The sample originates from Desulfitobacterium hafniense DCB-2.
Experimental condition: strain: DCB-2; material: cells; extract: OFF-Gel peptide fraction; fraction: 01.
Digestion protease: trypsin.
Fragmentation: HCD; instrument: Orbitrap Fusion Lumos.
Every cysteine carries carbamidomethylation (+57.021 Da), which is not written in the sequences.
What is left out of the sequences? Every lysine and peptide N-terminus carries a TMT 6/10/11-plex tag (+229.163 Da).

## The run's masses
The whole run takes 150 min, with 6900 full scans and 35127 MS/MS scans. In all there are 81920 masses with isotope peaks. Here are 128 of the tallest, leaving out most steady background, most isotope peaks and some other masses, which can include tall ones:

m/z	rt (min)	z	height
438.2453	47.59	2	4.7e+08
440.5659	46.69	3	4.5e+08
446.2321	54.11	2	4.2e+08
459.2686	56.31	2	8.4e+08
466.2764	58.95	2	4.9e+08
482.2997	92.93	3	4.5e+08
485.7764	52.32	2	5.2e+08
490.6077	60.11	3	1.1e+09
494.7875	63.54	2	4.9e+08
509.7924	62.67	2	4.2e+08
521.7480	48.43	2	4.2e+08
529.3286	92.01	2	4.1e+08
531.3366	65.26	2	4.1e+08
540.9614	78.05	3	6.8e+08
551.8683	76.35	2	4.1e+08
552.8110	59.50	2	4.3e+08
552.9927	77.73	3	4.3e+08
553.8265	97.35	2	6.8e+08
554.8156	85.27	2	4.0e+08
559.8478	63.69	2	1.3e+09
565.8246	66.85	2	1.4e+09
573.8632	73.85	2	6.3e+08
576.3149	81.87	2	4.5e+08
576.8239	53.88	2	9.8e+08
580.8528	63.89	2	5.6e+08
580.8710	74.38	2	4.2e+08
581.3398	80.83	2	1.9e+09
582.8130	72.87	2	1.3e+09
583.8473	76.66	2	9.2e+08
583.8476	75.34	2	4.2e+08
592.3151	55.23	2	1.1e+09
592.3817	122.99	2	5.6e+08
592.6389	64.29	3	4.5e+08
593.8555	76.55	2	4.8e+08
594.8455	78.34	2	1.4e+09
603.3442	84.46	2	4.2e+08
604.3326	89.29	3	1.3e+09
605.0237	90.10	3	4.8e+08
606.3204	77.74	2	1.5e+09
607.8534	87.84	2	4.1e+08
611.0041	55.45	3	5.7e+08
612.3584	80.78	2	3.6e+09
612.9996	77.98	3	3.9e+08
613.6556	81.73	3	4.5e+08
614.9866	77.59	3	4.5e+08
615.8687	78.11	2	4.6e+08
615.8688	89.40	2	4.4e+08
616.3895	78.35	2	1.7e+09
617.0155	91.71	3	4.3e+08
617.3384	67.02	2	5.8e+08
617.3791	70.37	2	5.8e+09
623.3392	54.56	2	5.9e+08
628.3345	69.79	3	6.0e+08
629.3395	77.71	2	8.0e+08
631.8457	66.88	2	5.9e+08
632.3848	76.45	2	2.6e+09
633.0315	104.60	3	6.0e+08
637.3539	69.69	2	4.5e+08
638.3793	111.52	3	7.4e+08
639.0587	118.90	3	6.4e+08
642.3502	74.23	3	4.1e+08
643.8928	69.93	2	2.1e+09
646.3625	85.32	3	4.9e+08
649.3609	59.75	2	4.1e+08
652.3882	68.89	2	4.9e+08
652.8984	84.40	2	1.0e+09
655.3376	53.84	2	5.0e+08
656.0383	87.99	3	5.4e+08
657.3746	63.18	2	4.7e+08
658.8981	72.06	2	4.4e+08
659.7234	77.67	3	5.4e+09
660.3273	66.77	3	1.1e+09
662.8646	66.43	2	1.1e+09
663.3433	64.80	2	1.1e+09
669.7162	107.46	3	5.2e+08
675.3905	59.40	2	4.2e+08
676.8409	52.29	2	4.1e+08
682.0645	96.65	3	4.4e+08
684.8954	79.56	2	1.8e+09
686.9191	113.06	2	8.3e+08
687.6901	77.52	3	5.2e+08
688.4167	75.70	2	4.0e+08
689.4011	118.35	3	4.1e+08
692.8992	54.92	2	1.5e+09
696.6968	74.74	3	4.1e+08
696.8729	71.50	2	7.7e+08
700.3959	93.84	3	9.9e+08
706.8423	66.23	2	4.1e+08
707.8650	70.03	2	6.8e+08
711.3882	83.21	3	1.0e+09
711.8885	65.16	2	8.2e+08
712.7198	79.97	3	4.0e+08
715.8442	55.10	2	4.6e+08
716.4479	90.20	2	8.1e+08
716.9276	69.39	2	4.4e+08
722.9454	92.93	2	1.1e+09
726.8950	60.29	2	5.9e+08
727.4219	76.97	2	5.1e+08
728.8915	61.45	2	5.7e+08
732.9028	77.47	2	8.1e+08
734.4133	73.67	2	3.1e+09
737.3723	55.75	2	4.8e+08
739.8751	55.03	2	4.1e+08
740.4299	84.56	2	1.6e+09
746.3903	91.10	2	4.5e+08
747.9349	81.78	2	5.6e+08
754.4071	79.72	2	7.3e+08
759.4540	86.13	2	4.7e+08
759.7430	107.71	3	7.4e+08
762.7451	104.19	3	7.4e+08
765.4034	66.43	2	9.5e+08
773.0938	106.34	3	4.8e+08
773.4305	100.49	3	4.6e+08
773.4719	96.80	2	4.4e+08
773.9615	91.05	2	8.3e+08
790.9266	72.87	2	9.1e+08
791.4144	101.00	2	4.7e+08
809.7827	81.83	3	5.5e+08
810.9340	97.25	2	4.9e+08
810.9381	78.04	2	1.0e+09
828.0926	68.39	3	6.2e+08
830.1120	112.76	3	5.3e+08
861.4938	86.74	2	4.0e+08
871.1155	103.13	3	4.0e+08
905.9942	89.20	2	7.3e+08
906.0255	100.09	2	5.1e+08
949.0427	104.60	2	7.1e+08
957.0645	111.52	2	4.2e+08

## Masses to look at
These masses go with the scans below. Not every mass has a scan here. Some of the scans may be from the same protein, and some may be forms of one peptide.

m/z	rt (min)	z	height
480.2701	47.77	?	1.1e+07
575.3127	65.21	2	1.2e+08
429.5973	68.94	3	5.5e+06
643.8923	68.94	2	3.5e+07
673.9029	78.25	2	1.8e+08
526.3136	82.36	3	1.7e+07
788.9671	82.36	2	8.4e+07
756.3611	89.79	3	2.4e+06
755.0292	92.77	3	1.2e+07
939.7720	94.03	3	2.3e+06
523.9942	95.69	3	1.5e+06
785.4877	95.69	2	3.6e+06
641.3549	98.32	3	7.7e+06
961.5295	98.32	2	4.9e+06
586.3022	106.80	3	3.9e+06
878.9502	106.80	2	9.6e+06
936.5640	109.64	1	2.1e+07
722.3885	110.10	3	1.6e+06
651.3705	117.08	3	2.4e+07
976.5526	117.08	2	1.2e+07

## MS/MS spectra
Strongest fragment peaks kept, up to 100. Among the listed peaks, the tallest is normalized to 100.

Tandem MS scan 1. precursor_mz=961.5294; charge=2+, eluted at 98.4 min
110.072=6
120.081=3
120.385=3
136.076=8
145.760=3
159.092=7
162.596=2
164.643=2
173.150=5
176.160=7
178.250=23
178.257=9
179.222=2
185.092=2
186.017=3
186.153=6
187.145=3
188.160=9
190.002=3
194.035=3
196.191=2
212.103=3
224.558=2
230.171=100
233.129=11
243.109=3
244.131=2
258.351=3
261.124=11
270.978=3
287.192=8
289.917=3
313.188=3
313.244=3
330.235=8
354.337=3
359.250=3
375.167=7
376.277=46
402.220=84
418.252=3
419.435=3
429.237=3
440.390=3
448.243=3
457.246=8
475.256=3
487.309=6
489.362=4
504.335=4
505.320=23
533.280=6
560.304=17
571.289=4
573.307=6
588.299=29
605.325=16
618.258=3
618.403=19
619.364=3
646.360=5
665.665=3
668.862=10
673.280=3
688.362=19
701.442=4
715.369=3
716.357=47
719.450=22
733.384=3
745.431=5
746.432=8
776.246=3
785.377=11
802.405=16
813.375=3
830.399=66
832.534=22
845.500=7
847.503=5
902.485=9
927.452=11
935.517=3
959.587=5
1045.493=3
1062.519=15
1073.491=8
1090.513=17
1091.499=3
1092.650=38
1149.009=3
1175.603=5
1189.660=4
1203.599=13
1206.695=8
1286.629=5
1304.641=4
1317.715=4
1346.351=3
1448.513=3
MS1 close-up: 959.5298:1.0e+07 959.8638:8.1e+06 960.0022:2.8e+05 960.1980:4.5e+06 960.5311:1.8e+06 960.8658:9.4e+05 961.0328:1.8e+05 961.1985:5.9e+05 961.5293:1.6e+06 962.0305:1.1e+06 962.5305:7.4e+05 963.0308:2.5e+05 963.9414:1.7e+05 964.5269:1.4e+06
Peak identities: 136.08: imm. Y | 159.09: imm. W | 212.10: internal-NP | 230.17: whole tag | 233.13: internal-PY-CO | 243.11: internal-QN | 261.12: internal-PY | 287.19: b1 | 359.25: y1-NH3 | 375.17: internal-NPY | 376.28: y1 | 402.22: b2 | 475.26: internal-PYLT | 487.31: y2-H2O | 505.32: y2 | 560.30: a3 | 588.30: b3 | 618.40: y3 | 688.36: a4 | 701.44: y4-H2O | 716.36: b4 | 719.45: y4 | 802.41: a5 | 813.38: b5-NH3 | 830.40: b5 | 832.53: y5 | 927.45: b6 | 1062.52: a7 | 1073.49: b7-NH3 | 1090.51: b7 | 1092.65: y7 | 1175.60: a8 | 1189.66: y8-NH3 | 1203.60: b8 | 1206.70: y8 | 1286.63: b9-H2O | 1304.64: b9 | 1317.72: y9-NH3
Putative IDs: {"GDWQNPYLTLEK": "99%"}
Protein: Isoleucine--tRNA ligase (ileS, B8FT35)

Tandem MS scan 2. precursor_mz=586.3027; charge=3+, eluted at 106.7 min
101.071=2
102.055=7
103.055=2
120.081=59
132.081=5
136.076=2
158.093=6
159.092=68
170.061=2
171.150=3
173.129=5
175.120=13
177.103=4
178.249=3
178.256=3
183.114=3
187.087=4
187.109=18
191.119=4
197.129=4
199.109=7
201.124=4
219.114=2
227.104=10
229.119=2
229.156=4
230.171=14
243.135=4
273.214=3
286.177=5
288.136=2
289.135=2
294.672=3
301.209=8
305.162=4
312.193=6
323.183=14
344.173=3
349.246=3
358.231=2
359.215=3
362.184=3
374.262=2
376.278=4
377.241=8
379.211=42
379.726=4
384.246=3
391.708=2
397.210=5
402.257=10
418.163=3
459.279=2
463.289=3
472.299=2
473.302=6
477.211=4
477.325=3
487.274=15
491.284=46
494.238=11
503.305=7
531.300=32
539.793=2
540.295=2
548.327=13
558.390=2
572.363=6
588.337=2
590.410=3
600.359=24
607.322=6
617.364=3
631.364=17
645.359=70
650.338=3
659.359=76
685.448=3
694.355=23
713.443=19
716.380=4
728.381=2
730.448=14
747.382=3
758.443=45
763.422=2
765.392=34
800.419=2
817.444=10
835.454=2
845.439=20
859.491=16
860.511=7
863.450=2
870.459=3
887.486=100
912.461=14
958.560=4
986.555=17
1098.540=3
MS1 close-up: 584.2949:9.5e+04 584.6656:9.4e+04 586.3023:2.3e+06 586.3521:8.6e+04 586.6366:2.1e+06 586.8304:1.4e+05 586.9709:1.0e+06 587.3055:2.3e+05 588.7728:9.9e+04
Peak identities: 101.07: imm. Q | 102.06: imm. E | 120.08: imm. F | 158.09: y1-NH3 | 159.09: imm. W | 173.13: internal-SI-CO | 175.12: y1 | 183.11: internal-SI-H2O | 191.12: internal-FA-CO | 201.12: internal-SI | 219.11: internal-FA | 229.12: internal-ID | 230.17: whole tag | 273.21: a1 | 301.21: b1 | 305.16: y2-NH3 | 362.18: y3-NH3 | 374.26: a2 | 379.21: y3 | 384.25: b2-H2O | 402.26: b2 | 477.21: y4-NH3 | 494.24: y4 | 503.31: a3 | 531.30: b3 | 607.32: y5 | 631.36: a4 | 659.36: b4 | 694.36: y6 | 747.38: y7-H2O | 765.39: y7 | 817.44: a5 | 845.44: b5 | 912.46: y8 | 1098.54: y9
Putative IDs: {"ATEQWFASIDGFR": "99%"}
Protein: Isoleucine--tRNA ligase (ileS, B8FT35)

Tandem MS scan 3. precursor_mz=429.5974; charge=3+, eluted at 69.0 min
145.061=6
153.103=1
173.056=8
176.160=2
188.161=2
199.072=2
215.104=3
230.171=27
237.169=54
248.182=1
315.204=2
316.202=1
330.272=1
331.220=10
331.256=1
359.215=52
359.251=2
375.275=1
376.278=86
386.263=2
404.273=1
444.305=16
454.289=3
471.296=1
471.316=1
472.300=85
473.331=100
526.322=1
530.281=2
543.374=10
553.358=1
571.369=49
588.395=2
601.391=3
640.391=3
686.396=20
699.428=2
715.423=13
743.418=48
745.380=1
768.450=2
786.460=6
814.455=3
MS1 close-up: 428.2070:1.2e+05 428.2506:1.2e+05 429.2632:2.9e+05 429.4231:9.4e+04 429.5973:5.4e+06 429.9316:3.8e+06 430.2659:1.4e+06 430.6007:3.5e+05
Peak identities: 145.06: internal-DG-CO | 173.06: internal-DG | 215.10: internal-VD | 230.17: whole tag | 237.17: y2++ | 331.22: a1 | 359.22: b1 | 359.25: y1-NH3 | 376.28: y1 | 444.31: a2 | 454.29: b2-H2O | 472.30: b2 | 473.33: y2 | 543.37: a3 | 553.36: b3-H2O | 571.37: b3 | 601.39: y4 | 686.40: b4 | 715.42: a5 | 743.42: b5 | 786.46: a6 | 814.46: b6
Putative IDs: {"ELVDGAPK": "99%"}
Protein: Large ribosomal subunit protein bL12 (rplL, B8G1V3)

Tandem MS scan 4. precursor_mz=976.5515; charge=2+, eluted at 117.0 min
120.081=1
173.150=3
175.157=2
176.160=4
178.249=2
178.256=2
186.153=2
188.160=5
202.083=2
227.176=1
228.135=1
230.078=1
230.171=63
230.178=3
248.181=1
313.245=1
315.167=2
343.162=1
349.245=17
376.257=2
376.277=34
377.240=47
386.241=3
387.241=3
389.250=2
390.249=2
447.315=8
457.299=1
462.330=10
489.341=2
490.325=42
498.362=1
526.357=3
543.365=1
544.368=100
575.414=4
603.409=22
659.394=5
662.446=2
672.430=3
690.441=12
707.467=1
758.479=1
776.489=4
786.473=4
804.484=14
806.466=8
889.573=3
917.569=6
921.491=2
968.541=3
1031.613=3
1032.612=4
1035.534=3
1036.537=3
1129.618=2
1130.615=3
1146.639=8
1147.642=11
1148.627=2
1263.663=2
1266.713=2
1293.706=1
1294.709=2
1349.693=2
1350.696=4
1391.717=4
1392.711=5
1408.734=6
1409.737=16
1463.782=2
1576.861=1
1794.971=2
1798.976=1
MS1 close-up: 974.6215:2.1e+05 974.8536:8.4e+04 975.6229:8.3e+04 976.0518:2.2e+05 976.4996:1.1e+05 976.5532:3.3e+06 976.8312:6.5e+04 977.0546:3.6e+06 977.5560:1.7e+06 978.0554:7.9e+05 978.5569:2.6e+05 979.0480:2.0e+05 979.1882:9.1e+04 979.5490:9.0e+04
Peak identities: 120.08: imm. F | 202.08: internal-SN | 227.18: internal-LL | 228.14: internal-NL | 230.08: internal-ND | 230.17: whole tag | 315.17: internal-LSN | 343.16: internal-LND | 349.25: a1 | 376.28: y1 | 377.24: b1 | 447.32: y2 | 462.33: a2 | 490.33: b2 | 526.36: y3-H2O | 544.37: y3 | 575.41: a3 | 603.41: b3 | 659.39: y4 | 662.45: a4 | 672.43: b4-H2O | 690.44: b4 | 776.49: a5 | 786.47: b5-H2O | 804.48: b5 | 806.47: y5 | 889.57: a6 | 917.57: b6 | 921.49: y6 | 1031.61: b7 | 1032.61: b7 13C | 1035.53: y7 | 1036.54: y7 13C | 1129.62: b8-NH3 | 1130.62: y8-H2O | 1146.64: b8 | 1148.63: y8 | 1293.71: b9 | 1349.69: y10 | 1391.72: b10-NH3 | 1392.71: b10-NH3 13C | 1408.73: b10
Putative IDs: {"FLLSNLNDFDPAK": "99%"}
Protein: Isoleucine--tRNA ligase (ileS, B8FT35)

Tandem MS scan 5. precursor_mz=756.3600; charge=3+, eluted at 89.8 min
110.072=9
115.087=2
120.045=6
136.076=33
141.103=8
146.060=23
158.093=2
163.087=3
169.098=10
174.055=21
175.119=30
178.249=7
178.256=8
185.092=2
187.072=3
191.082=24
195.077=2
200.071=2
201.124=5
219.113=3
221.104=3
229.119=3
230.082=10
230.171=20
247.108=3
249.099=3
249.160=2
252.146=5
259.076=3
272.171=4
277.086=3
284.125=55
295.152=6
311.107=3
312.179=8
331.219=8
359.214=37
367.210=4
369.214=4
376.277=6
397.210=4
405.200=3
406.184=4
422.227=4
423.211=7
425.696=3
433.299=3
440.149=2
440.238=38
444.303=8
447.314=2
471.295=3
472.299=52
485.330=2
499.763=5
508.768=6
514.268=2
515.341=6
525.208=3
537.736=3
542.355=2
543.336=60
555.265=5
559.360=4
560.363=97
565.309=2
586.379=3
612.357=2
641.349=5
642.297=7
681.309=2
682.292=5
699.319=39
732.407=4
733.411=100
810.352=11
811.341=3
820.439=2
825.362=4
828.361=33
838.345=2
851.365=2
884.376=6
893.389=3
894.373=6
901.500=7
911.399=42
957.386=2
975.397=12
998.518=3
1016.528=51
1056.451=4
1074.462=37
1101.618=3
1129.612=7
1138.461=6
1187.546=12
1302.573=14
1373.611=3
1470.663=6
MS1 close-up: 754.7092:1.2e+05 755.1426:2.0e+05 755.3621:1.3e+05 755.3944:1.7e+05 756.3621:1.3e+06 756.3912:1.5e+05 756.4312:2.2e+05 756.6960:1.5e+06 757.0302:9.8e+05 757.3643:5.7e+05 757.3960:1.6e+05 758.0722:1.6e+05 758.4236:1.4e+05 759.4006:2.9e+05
Peak identities: 110.07: imm. H | 136.08: imm. Y | 141.10: internal-PA-CO | 158.09: y1-NH3 | 169.10: internal-PA | 175.12: y1 | 187.07: internal-AD | 201.12: internal-DL-CO | 229.12: internal-DL | 230.17: whole tag | 259.08: internal-M(+15.99)E-H2O | 277.09: internal-M(+15.99)E | 284.13: internal-PAD | 295.15: y2-NH3 | 311.11: internal-YM(+15.99) | 312.18: y2 | 331.22: a1 | 359.21: b1 | 397.21: internal-PADL | 422.23: y3-H2O | 423.21: y3-NH3 | 440.15: internal-YM(+15.99)E | 440.24: y3 | 444.30: a2 | 472.30: b2 | 515.34: a3 | 543.34: b3 | 555.27: y4 | 642.30: y5 | 681.31: y6-H2O | 682.29: y6-NH3 | 699.32: y6 | 733.41: b4 | 810.35: y7-H2O | 811.34: y7-NH3 | 828.36: y7 | 901.50: b6 | 911.40: y8-CH4SO | 957.39: y8-H2O | 975.40: y8 | 998.52: b7-H2O | 1016.53: b7 | 1074.46: y9-CH4SO | 1101.62: a8 | 1129.61: b8 | 1138.46: y9 | 1187.55: y10-CH4SO | 1302.57: y11-CH4SO | 1373.61: y12-CH4SO | 1470.66: y13-CH4SO
Putative IDs: {"ELAW(+3.99)PADLYM(+15.99)EGSDQHR": "90%"}
Protein: Isoleucine--tRNA ligase (ileS, B8FT35)

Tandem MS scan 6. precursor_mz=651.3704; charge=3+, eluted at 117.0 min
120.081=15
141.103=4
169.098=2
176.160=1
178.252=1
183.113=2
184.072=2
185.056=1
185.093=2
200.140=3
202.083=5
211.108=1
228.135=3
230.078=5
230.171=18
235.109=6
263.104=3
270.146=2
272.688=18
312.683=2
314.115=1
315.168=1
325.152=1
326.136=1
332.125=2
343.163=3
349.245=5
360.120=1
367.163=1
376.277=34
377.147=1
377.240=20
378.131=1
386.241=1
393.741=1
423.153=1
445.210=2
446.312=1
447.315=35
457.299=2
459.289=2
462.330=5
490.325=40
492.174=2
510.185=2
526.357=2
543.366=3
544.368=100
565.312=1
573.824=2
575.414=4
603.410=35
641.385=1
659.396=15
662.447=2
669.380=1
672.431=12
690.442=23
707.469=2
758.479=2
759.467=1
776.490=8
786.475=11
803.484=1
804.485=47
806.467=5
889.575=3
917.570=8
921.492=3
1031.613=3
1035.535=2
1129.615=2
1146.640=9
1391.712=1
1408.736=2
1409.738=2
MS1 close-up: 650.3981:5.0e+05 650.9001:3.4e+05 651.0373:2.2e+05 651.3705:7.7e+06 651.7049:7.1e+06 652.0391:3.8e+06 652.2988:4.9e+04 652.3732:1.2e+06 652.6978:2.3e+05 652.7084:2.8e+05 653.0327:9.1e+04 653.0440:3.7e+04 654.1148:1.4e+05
The same neutral mass as scan 4, at another charge and at about the same time. The peaks in common include that scan's b10, y1, y2, y3, y4, y5, y6 and y7.
Peak identities: 120.08: imm. F | 141.10: internal-PA-CO | 169.10: internal-PA | 184.07: internal-SN-H2O | 200.14: internal-NL-CO | 202.08: internal-SN | 228.14: internal-NL | 230.08: internal-ND | 230.17: whole tag | 235.11: internal-DF-CO | 263.10: internal-DF | 272.69: y3++ | 315.17: internal-LSN | 343.16: internal-LND | 349.25: a1 | 376.28: y1 | 377.15: internal-NDF | 377.24: b1 | 378.13: internal-DFD | 447.32: y2 | 462.33: a2 | 490.33: b2 | 492.17: internal-NDFD | 526.36: y3-H2O | 544.37: y3 | 575.41: a3 | 603.41: b3 | 641.39: y4-H2O | 659.40: y4 | 662.45: a4 | 672.43: b4-H2O | 690.44: b4 | 776.49: a5 | 786.48: b5-H2O | 804.49: b5 | 806.47: y5 | 889.58: a6 | 917.57: b6 | 921.49: y6 | 1031.61: b7 | 1035.54: y7 | 1129.62: b8-NH3 | 1146.64: b8 | 1391.71: b10-NH3 | 1408.74: b10 | 1409.74: b10 13C
Putative IDs: {"FLLSNLNDFDPAK": "99%"}
Protein: Isoleucine--tRNA ligase (ileS, B8FT35)

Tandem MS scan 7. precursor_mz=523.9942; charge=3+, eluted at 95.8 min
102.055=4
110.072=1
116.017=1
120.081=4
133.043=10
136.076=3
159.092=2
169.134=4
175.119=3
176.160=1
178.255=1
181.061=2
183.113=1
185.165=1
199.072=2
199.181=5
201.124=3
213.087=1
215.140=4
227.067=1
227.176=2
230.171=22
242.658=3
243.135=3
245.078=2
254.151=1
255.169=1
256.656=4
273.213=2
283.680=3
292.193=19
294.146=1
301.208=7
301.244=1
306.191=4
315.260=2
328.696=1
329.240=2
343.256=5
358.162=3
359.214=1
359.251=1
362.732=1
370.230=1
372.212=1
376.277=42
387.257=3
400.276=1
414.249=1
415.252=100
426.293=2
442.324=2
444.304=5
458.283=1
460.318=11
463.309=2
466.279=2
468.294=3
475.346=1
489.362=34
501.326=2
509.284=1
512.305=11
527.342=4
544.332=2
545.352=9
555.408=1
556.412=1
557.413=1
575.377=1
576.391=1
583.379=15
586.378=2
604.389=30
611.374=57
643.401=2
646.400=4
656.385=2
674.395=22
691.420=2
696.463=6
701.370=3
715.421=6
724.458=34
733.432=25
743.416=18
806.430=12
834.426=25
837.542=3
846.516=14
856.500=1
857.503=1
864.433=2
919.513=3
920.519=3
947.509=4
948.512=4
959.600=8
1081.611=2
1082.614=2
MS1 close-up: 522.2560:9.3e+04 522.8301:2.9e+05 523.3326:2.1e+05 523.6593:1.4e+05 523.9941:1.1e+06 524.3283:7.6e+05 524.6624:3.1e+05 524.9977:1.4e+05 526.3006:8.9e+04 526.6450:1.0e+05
Peak identities: 102.06: imm. E | 199.18: internal-II-CO | 215.14: internal-IE-CO | 227.07: internal-ED-H2O | 227.18: internal-II | 230.17: whole tag | 243.14: internal-IE | 245.08: internal-ED | 273.21: a1 | 301.21: b1 | 358.16: internal-IED | 359.25: y1-NH3 | 376.28: y1 | 387.26: a2 | 415.25: b2 | 489.36: y2 | 512.31: b3 | 583.38: a4 | 586.38: y3-H2O | 604.39: y3 | 611.37: b4 | 696.46: a5 | 715.42: y4-H2O | 724.46: b5 | 733.43: y4 | 837.54: b6 | 846.52: y5 | 959.60: y6 | 1081.61: b8
Putative IDs: {"ANPVIIEDLK": "99%"}
Protein: Isoleucine--tRNA ligase (ileS, B8FT35)

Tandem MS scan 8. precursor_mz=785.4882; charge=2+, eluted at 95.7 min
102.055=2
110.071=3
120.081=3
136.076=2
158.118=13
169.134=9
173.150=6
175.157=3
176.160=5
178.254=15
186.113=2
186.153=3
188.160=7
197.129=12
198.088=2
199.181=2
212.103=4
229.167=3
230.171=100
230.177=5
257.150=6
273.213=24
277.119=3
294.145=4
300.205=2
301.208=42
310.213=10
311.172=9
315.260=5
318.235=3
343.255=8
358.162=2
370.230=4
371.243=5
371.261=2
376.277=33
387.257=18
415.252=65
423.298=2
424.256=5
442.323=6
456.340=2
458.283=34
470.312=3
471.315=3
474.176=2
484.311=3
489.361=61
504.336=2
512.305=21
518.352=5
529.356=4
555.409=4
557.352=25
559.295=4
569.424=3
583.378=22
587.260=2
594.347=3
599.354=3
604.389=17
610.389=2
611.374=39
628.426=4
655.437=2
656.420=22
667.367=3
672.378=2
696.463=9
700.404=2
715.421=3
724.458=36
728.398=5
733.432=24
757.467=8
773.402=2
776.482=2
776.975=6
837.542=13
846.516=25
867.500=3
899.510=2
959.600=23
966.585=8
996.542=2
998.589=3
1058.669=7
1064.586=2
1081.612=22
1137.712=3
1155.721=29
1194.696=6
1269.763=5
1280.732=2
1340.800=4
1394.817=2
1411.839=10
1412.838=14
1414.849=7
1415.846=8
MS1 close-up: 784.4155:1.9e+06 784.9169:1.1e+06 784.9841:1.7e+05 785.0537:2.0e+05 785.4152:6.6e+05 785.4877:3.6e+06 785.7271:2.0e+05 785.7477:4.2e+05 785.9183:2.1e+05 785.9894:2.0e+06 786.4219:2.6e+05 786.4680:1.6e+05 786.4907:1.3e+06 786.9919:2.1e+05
The same neutral mass as scan 7, in a different charge state and at about the same time. The peaks in common include scan 7's b6, b8, y1, y2, y3, y4, y5 and y6.
Peak identities: 102.06: imm. E | 169.13: internal-PV-CO | 197.13: internal-PV | 212.10: internal-NP | 230.17: whole tag | 273.21: a1 | 301.21: b1 | 310.21: internal-PVI | 311.17: internal-NPV | 358.16: internal-IED | 376.28: y1 | 387.26: a2 | 415.25: b2 | 423.30: internal-PVII | 424.26: internal-NPVI | 484.31: a3 | 489.36: y2 | 512.31: b3 | 583.38: a4 | 594.35: b4-NH3 | 604.39: y3 | 611.37: b4 | 667.37: internal-PVIIED | 696.46: a5 | 715.42: y4-H2O | 724.46: b5 | 733.43: y4 | 776.48: prec-H2O++ | 776.98: prec-NH3++ | 837.54: b6 | 846.52: y5 | 959.60: y6 | 966.59: b7 | 1058.67: y7 | 1064.59: b8-NH3 | 1081.61: b8 | 1137.71: y8-H2O | 1155.72: y8 | 1194.70: b9 | 1269.76: y9
Putative IDs: {"ANPVIIEDLK": "99%"}
Protein: Isoleucine--tRNA ligase (ileS, B8FT35)

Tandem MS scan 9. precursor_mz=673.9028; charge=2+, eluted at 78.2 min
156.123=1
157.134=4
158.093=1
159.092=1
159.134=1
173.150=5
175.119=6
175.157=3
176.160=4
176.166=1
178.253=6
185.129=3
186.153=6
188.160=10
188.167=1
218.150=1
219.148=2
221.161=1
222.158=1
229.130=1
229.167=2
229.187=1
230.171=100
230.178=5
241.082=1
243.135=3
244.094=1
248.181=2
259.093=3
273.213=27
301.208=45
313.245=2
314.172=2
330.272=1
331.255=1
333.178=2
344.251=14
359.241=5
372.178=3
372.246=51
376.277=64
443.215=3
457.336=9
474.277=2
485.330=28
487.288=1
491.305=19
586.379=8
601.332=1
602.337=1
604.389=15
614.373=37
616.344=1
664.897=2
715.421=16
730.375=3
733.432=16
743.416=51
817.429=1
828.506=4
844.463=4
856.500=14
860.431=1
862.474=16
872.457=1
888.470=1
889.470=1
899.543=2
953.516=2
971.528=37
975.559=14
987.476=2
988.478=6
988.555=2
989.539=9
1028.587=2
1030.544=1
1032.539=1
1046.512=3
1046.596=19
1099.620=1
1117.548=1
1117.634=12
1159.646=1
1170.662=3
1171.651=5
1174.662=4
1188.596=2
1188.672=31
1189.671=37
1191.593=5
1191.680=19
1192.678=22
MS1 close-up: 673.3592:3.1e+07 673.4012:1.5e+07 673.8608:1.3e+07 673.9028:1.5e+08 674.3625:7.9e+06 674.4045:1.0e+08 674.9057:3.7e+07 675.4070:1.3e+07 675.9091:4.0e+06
Peak identities: 157.13: internal-AL-CO | 185.13: internal-AL | 230.17: whole tag | 241.08: internal-EE-H2O | 243.14: internal-LE | 259.09: internal-EE | 273.21: a1 | 301.21: b1 | 314.17: internal-ALE | 344.25: a2 | 372.18: internal-LEE | 372.25: b2 | 376.28: y1 | 443.22: internal-ALEE | 457.34: a3 | 474.28: y2-NH3 | 485.33: b3 | 491.31: y2 | 586.38: y3-H2O | 604.39: y3 | 614.37: b4 | 664.90: prec-H2O++ | 715.42: y4-H2O | 733.43: y4 | 743.42: b5 | 828.51: a6 | 844.46: y5-H2O | 856.50: b6 | 862.47: y5 | 953.52: b7-H2O | 971.53: b7 | 975.56: y6 | 1028.59: y7-H2O | 1046.60: y7
Putative IDs: {"AALEEIDK": "99%"}
Protein: Isoleucine--tRNA ligase (ileS, B8FT35)
Further peaks fit a co-eluting peptide: AWNEAADLAR, charge 2, m/z 673.36; its peaks: 175.12: y1 | 359.24: y3 | 487.29: b2 | 601.33: b3 | 616.34: y6 | 730.38: b4 | 987.48: b7

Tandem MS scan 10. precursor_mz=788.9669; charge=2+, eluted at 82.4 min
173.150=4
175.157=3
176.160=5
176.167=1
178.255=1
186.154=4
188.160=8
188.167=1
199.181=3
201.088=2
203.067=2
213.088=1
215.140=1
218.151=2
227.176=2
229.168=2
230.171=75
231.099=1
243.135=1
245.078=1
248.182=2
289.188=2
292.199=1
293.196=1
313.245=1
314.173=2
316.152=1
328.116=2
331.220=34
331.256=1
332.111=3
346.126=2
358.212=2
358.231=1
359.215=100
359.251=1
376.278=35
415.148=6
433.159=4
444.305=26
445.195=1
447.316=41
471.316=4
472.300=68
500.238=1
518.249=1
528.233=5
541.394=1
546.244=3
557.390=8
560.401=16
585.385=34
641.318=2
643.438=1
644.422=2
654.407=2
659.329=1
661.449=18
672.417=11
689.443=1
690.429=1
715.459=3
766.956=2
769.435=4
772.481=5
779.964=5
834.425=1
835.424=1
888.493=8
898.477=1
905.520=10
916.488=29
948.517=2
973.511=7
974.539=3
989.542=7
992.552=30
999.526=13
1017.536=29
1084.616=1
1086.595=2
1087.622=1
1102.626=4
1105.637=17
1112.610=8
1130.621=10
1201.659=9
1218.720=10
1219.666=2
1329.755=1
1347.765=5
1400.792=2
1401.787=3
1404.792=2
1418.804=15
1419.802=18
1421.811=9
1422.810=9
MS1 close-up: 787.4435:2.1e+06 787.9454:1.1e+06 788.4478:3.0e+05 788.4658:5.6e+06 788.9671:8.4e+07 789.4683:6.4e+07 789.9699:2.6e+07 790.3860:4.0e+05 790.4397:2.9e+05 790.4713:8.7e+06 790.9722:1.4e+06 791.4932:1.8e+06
Peak identities: 199.18: internal-II-CO | 203.07: internal-SD | 213.09: internal-ET-H2O | 215.14: internal-TI | 227.18: internal-II | 230.17: whole tag | 231.10: internal-ET | 245.08: internal-DE | 316.15: internal-ISD | 328.12: internal-DET-H2O | 331.22: a1 | 332.11: internal-SDE | 346.13: internal-DET | 359.22: b1 | 359.25: y1-NH3 | 376.28: y1 | 433.16: internal-SDET | 444.31: a2 | 445.20: internal-ISDE | 447.32: y2 | 472.30: b2 | 557.39: a3 | 560.40: y3 | 585.39: b3 | 643.44: y4-H2O | 644.42: y4-NH3 | 654.41: b4-H2O | 661.45: y4 | 672.42: b4 | 769.44: b5-H2O | 772.48: y5-H2O | 779.96: prec-H2O++ | 888.49: y6-NH3 | 898.48: b6-H2O | 905.52: y6 | 916.49: b6 | 974.54: y7-H2O | 989.54: a7 | 992.55: y7 | 999.53: b7-H2O | 1017.54: b7 | 1087.62: y8-H2O | 1102.63: a8 | 1105.64: y8 | 1112.61: b8-H2O | 1130.62: b8 | 1201.66: b9 | 1218.72: y9
Putative IDs: {"EIISDETIAK": "99%"}
Protein: Isoleucine--tRNA ligase (ileS, B8FT35)

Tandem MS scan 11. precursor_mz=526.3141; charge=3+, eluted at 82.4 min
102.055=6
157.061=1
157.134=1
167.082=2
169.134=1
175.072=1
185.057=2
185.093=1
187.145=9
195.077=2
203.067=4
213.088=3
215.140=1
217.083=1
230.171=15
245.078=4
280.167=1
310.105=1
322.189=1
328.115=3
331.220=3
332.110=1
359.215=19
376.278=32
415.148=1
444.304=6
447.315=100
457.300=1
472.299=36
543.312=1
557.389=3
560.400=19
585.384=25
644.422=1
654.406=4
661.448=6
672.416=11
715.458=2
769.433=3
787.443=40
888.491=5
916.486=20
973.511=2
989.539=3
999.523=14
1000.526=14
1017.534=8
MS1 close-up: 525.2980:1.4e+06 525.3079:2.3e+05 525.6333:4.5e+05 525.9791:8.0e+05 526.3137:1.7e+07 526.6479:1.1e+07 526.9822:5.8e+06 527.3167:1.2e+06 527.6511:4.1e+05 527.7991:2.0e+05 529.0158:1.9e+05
Same neutral mass as scan 10, in a different charge state and at about the same time. Shared peaks include that scan's b3, b4, b6, b7, y1, y2, y3 and y4.
Peak identities: 102.06: imm. E | 175.07: internal-SD-CO | 185.06: internal-SD-H2O | 187.15: internal-TI-CO | 203.07: internal-SD | 215.14: internal-TI | 217.08: internal-DE-CO | 230.17: whole tag | 245.08: internal-DE | 332.11: internal-SDE | 359.22: b1 | 376.28: y1 | 444.30: a2 | 447.32: y2 | 472.30: b2 | 557.39: a3 | 560.40: y3 | 585.38: b3 | 644.42: y4-NH3 | 654.41: b4-H2O | 661.45: y4 | 672.42: b4 | 769.43: b5-H2O | 787.44: b5 | 888.49: y6-NH3 | 916.49: b6 | 989.54: a7 | 999.52: b7-H2O | 1000.53: b7-H2O 13C | 1017.53: b7
Putative IDs: {"EIISDETIAK": "99%"}
Protein: Isoleucine--tRNA ligase (ileS, B8FT35)

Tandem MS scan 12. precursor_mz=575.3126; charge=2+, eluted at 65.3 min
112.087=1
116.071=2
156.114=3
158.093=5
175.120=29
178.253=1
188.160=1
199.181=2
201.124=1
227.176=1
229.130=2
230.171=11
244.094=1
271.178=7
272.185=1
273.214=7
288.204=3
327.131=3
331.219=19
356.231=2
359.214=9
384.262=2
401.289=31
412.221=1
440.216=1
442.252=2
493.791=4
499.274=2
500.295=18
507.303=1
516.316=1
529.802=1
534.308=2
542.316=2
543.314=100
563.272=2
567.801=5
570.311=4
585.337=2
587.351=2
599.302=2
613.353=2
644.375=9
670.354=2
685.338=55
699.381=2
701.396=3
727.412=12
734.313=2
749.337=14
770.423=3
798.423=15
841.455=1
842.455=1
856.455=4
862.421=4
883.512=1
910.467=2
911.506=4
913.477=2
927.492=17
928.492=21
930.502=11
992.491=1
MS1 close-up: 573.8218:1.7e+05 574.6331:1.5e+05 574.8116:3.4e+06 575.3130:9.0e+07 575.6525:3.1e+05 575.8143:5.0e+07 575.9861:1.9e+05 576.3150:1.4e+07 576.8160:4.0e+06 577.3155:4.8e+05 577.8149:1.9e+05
Peak identities: 112.09: imm. R-NH3 | 158.09: y1-NH3 | 175.12: y1 | 230.17: whole tag | 244.09: internal-GAD | 271.18: y2-NH3 | 288.20: y2 | 331.22: a1 | 359.21: b1 | 384.26: y3-NH3 | 401.29: y3 | 442.25: b2-CH4SO | 499.27: b3-CH4SO | 516.32: y4 | 543.31: prec-CH4SO++ | 563.27: b3 | 570.31: b4-CH4SO | 587.35: y5 | 644.38: y6 | 685.34: b5-CH4SO | 727.41: y7-CH4SO | 749.34: b5 | 798.42: b6-CH4SO | 862.42: b6 | 911.51: b7-CH4SO
Putative IDs: {"EM(+15.99)GADILR": "99%"}
Protein: Isoleucine--tRNA ligase (ileS, B8FT35)

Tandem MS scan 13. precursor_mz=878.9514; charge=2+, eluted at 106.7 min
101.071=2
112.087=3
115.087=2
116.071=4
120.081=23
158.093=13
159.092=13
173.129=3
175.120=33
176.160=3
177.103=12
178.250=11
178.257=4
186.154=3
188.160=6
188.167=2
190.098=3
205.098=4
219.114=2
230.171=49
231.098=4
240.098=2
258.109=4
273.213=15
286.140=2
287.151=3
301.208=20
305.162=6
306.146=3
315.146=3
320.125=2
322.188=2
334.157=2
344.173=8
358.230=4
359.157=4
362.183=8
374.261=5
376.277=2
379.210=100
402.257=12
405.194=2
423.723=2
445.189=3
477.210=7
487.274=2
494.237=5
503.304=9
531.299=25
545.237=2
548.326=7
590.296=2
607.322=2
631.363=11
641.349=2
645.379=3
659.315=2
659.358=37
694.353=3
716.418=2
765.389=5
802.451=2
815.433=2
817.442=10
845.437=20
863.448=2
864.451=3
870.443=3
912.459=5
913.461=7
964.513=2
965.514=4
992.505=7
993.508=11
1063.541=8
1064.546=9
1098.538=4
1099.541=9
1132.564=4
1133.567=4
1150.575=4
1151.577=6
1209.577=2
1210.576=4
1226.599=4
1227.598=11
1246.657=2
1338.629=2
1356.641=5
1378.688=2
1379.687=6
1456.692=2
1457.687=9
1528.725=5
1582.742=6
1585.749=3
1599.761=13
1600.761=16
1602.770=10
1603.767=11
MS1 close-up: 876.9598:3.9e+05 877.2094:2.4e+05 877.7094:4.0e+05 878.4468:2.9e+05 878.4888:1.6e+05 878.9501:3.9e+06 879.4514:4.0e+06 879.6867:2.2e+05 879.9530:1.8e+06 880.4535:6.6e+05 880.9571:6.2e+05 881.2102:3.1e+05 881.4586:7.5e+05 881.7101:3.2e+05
Same neutral mass as scan 2, at another charge and at about the same time. Recurring here: that scan's y1, y3, y4, y5, y6, y7, y8 and y9.
Peak identities: 101.07: imm. Q | 112.09: imm. R-NH3 | 120.08: imm. F | 158.09: y1-NH3 | 159.09: imm. W | 175.12: y1 | 177.10: internal-GF-CO | 205.10: internal-GF | 219.11: internal-FA | 230.17: whole tag | 231.10: internal-TE | 240.10: internal-EQ-H2O | 258.11: internal-EQ | 273.21: a1 | 286.14: internal-IDG | 287.15: internal-QW-CO | 301.21: b1 | 305.16: y2-NH3 | 306.15: internal-FAS | 315.15: internal-QW | 320.13: internal-DGF | 322.19: y2 | 334.16: internal-WF | 359.16: internal-TEQ | 362.18: y3-NH3 | 374.26: a2 | 379.21: y3 | 402.26: b2 | 405.19: internal-WFA | 477.21: y4-NH3 | 494.24: y4 | 503.30: a3 | 531.30: b3 | 545.24: internal-TEQW | 590.30: y5-NH3 | 607.32: y5 | 631.36: a4 | 641.35: b4-H2O | 659.36: b4 | 694.35: y6 | 765.39: y7 | 817.44: a5 | 845.44: b5 | 870.44: prec-NH3++ | 912.46: y8 | 964.51: a6 | 992.51: b6 | 1063.54: b7 | 1064.55: b7 13C | 1098.54: y9 | 1132.56: b8-H2O | 1133.57: b8-H2O 13C | 1150.58: b8 | 1209.58: y10-NH3 | 1210.58: y10-NH3 13C | 1226.60: y10 | 1378.69: b10 | 1456.69: y12
Putative IDs: {"ATEQWFASIDGFR": "99%"}
Protein: Isoleucine--tRNA ligase (ileS, B8FT35)

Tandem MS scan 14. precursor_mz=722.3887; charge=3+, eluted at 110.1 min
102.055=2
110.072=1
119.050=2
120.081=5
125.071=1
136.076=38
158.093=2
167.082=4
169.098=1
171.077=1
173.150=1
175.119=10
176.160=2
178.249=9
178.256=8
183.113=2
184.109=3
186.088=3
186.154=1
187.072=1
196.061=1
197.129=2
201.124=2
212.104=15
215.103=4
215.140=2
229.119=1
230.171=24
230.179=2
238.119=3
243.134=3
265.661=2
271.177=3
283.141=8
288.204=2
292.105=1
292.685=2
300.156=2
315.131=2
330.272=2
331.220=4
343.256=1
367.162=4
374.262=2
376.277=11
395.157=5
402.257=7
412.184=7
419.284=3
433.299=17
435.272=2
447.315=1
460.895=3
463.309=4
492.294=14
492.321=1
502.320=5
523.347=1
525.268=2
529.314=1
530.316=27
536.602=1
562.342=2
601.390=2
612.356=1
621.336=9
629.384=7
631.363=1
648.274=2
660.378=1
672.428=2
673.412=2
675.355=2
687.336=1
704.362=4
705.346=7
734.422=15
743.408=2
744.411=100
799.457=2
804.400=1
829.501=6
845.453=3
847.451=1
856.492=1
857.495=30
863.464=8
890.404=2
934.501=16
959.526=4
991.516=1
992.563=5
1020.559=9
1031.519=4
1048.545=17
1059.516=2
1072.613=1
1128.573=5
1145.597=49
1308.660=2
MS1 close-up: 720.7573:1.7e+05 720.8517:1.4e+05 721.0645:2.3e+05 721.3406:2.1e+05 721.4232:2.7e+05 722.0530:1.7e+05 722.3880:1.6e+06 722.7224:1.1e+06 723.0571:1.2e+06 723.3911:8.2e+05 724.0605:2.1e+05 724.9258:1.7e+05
Peak identities: 102.06: imm. E | 120.08: imm. F | 136.08: imm. Y | 158.09: y1-NH3 | 175.12: y1 | 184.11: internal-PN-CO | 186.09: internal-NA | 187.07: internal-EG | 201.12: internal-DL-CO | 212.10: internal-PN | 215.10: internal-VD | 215.14: internal-EL-CO | 229.12: internal-DL | 230.17: whole tag | 243.13: internal-EL | 271.18: y2-NH3 | 283.14: internal-PNA | 288.20: y2 | 300.16: internal-LEG | 315.13: internal-NAE | 331.22: b1 | 374.26: a2 | 402.26: b2 | 412.18: internal-PNAE | 435.27: y3 | 492.29: y4 | 502.32: a3 | 525.27: internal-PNAEL | 530.32: b3 | 601.39: a4 | 612.36: b4-NH3 | 621.34: y5 | 629.38: b4 | 734.42: y6 | 744.41: b5 | 829.50: a6 | 845.45: y7-H2O | 857.50: b6 | 863.46: y7 | 934.50: y8 | 992.56: a7 | 1020.56: b7 | 1031.52: y9-NH3 | 1048.55: y9 | 1128.57: y10-NH3 | 1145.60: y10 | 1308.66: y11
Putative IDs: {"TAQVDLYPNAELEGFLR": "99%"}
Protein: Isoleucine--tRNA ligase (ileS, B8FT35)

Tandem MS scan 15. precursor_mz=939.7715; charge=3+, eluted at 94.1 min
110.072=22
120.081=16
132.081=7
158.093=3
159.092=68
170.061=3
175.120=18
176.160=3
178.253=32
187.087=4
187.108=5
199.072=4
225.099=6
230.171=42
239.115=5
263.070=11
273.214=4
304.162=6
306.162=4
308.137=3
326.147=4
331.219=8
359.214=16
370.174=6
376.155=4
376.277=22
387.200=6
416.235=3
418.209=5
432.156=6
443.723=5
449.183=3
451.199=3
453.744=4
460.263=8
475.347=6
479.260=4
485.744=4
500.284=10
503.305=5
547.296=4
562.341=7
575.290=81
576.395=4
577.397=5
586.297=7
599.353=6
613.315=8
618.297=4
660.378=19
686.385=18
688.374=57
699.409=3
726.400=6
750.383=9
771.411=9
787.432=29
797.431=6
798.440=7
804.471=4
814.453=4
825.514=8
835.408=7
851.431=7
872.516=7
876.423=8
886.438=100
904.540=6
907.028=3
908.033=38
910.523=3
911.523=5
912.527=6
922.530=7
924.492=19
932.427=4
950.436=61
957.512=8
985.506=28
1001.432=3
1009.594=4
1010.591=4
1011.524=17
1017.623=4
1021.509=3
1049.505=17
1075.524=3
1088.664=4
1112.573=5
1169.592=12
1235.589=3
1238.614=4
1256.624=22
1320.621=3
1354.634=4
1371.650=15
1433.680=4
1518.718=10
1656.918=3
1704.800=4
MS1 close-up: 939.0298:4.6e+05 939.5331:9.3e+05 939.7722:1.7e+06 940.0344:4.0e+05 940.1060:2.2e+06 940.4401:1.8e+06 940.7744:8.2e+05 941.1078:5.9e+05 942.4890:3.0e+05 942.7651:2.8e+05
Peak identities: 110.07: imm. H | 120.08: imm. F | 158.09: y1-NH3 | 159.09: imm. W | 175.12: y1 | 230.17: whole tag | 304.16: y2 | 308.14: internal-TSH-H2O | 326.15: internal-TSH | 331.22: a1 | 359.21: b1 | 376.16: internal-DIM(+15.99) | 387.20: y3-CH4SO | 449.18: internal-WFD | 451.20: y3 | 460.26: b2 | 485.74: y8-H2O++ | 500.28: y4-CH4SO | 547.30: a3 | 575.29: b3 | 599.35: y5-CH4SO | 660.38: a4 | 686.39: y6-CH4SO | 688.37: b4 | 750.38: y6 | 771.41: b5-CH4SO | 787.43: y7-CH4SO | 835.41: b5 | 851.43: y7 | 886.44: b6-CH4SO | 924.49: y8-CH4SO | 932.43: b6-H2O | 950.44: b6 | 985.51: b7-CH4SO | 1011.52: y9-CH4SO | 1021.51: a7 | 1049.51: b7 | 1075.52: y9 | 1112.57: y10-CH4SO | 1169.59: y11-CH4SO | 1235.59: b8 | 1256.62: y12-CH4SO | 1320.62: y12 | 1371.65: y13-CH4SO | 1433.68: b10-CH4SO | 1518.72: y14-CH4SO | 1704.80: y15-CH4SO
Putative IDs: {"ETDIM(+15.99)DVWFDSGTSHTSVLM(+15.99)ER": "99%"}
Protein: Isoleucine--tRNA ligase (ileS, B8FT35)

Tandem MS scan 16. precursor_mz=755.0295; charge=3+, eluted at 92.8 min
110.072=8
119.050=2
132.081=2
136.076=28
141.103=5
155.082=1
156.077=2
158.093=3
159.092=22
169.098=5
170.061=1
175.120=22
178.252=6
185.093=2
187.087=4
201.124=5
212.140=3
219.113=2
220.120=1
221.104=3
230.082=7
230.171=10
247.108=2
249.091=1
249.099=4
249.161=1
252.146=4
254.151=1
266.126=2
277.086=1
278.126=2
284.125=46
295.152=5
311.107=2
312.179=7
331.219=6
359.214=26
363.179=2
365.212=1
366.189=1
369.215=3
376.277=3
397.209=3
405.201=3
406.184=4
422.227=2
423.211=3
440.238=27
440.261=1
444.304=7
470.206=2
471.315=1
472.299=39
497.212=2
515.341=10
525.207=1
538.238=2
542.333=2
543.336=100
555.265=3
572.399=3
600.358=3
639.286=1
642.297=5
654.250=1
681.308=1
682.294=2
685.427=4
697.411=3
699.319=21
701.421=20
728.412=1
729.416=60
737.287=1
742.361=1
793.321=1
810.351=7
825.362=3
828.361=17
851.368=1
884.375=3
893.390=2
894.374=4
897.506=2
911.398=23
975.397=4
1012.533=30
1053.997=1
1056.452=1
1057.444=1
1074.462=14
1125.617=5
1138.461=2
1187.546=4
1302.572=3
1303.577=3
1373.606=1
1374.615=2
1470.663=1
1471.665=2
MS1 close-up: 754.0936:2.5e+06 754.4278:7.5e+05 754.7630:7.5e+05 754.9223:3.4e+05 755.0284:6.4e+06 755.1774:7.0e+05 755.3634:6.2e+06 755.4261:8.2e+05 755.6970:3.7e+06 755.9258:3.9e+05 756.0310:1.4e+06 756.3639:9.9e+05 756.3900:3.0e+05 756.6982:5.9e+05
Compared with scan 5, this peptide measures about 3.99 Da lighter. The peaks in common include that scan's y2, y3, y4, y5, y6, y7, y8 and y9. Shifted by that mass: that scan's b4 to 729.42, b6 to 897.51, b7 to 1012.53, b8 to 1125.62.
Peak identities: 110.07: imm. H | 136.08: imm. Y | 141.10: internal-PA-CO | 158.09: y1-NH3 | 159.09: imm. W | 169.10: internal-PA | 175.12: y1 | 230.17: whole tag | 249.09: internal-M(+15.99)E-CO | 266.13: internal-QH | 277.09: internal-M(+15.99)E | 284.13: internal-PAD | 295.15: y2-NH3 | 311.11: internal-YM(+15.99) | 312.18: y2 | 331.22: a1 | 359.21: b1 | 397.21: internal-PADL | 422.23: y3-H2O | 423.21: y3-NH3 | 440.24: y3 | 444.30: a2 | 470.21: internal-WPAD | 472.30: b2 | 515.34: a3 | 538.24: y4-NH3 | 543.34: b3 | 555.27: y4 | 642.30: y5 | 681.31: y6-H2O | 682.29: y6-NH3 | 699.32: y6 | 701.42: a4 | 729.42: b4 | 810.35: y7-H2O | 828.36: y7 | 897.51: b6 | 911.40: y8-CH4SO | 975.40: y8 | 1012.53: b7 | 1074.46: y9-CH4SO | 1125.62: b8 | 1138.46: y9 | 1187.55: y10-CH4SO | 1302.57: y11-CH4SO | 1303.58: y11-CH4SO 13C | 1373.61: y12-CH4SO | 1374.62: y12-CH4SO 13C | 1470.66: y13-CH4SO | 1471.67: y13-CH4SO 13C
Putative IDs: {"ELAWPADLYM(+15.99)EGSDQHR": "99%"}
Protein: Isoleucine--tRNA ligase (ileS, B8FT35)

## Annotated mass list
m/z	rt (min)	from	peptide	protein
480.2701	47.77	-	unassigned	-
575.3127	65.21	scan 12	EM(+15.99)GADILR	ileS
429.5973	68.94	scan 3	ELVDGAPK	rplL
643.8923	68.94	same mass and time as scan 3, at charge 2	ELVDGAPK	rplL
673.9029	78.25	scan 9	AALEEIDK	ileS
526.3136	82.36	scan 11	EIISDETIAK	ileS
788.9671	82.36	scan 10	EIISDETIAK	ileS
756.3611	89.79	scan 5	ELAW(+3.99)PADLYM(+15.99)EGSDQHR	ileS
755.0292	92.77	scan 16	ELAWPADLYM(+15.99)EGSDQHR	ileS
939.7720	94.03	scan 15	ETDIM(+15.99)DVWFDSGTSHTSVLM(+15.99)ER	ileS
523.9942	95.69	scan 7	ANPVIIEDLK	ileS
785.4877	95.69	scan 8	ANPVIIEDLK	ileS
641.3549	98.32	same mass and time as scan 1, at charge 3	GDWQNPYLTLEK	ileS
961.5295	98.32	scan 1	GDWQNPYLTLEK	ileS
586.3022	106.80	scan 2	ATEQWFASIDGFR	ileS
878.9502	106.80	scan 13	ATEQWFASIDGFR	ileS
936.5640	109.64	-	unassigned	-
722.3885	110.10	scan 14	TAQVDLYPNAELEGFLR	ileS
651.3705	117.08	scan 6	FLLSNLNDFDPAK	ileS
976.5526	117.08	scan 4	FLLSNLNDFDPAK	ileS

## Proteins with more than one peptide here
- Scans 1, 2, 4, 5, 6, 7, 8, 9, 10, 11, 12, 13, 14, 15 and 16: 10 peptides of Isoleucine--tRNA ligase (ileS, B8FT35). These scans cover residues 147-158, 369-378, 407-419, 421-428, 473-482, 520-541, 543-559, 611-618, 653-665 and 828-844 of its 922 residues.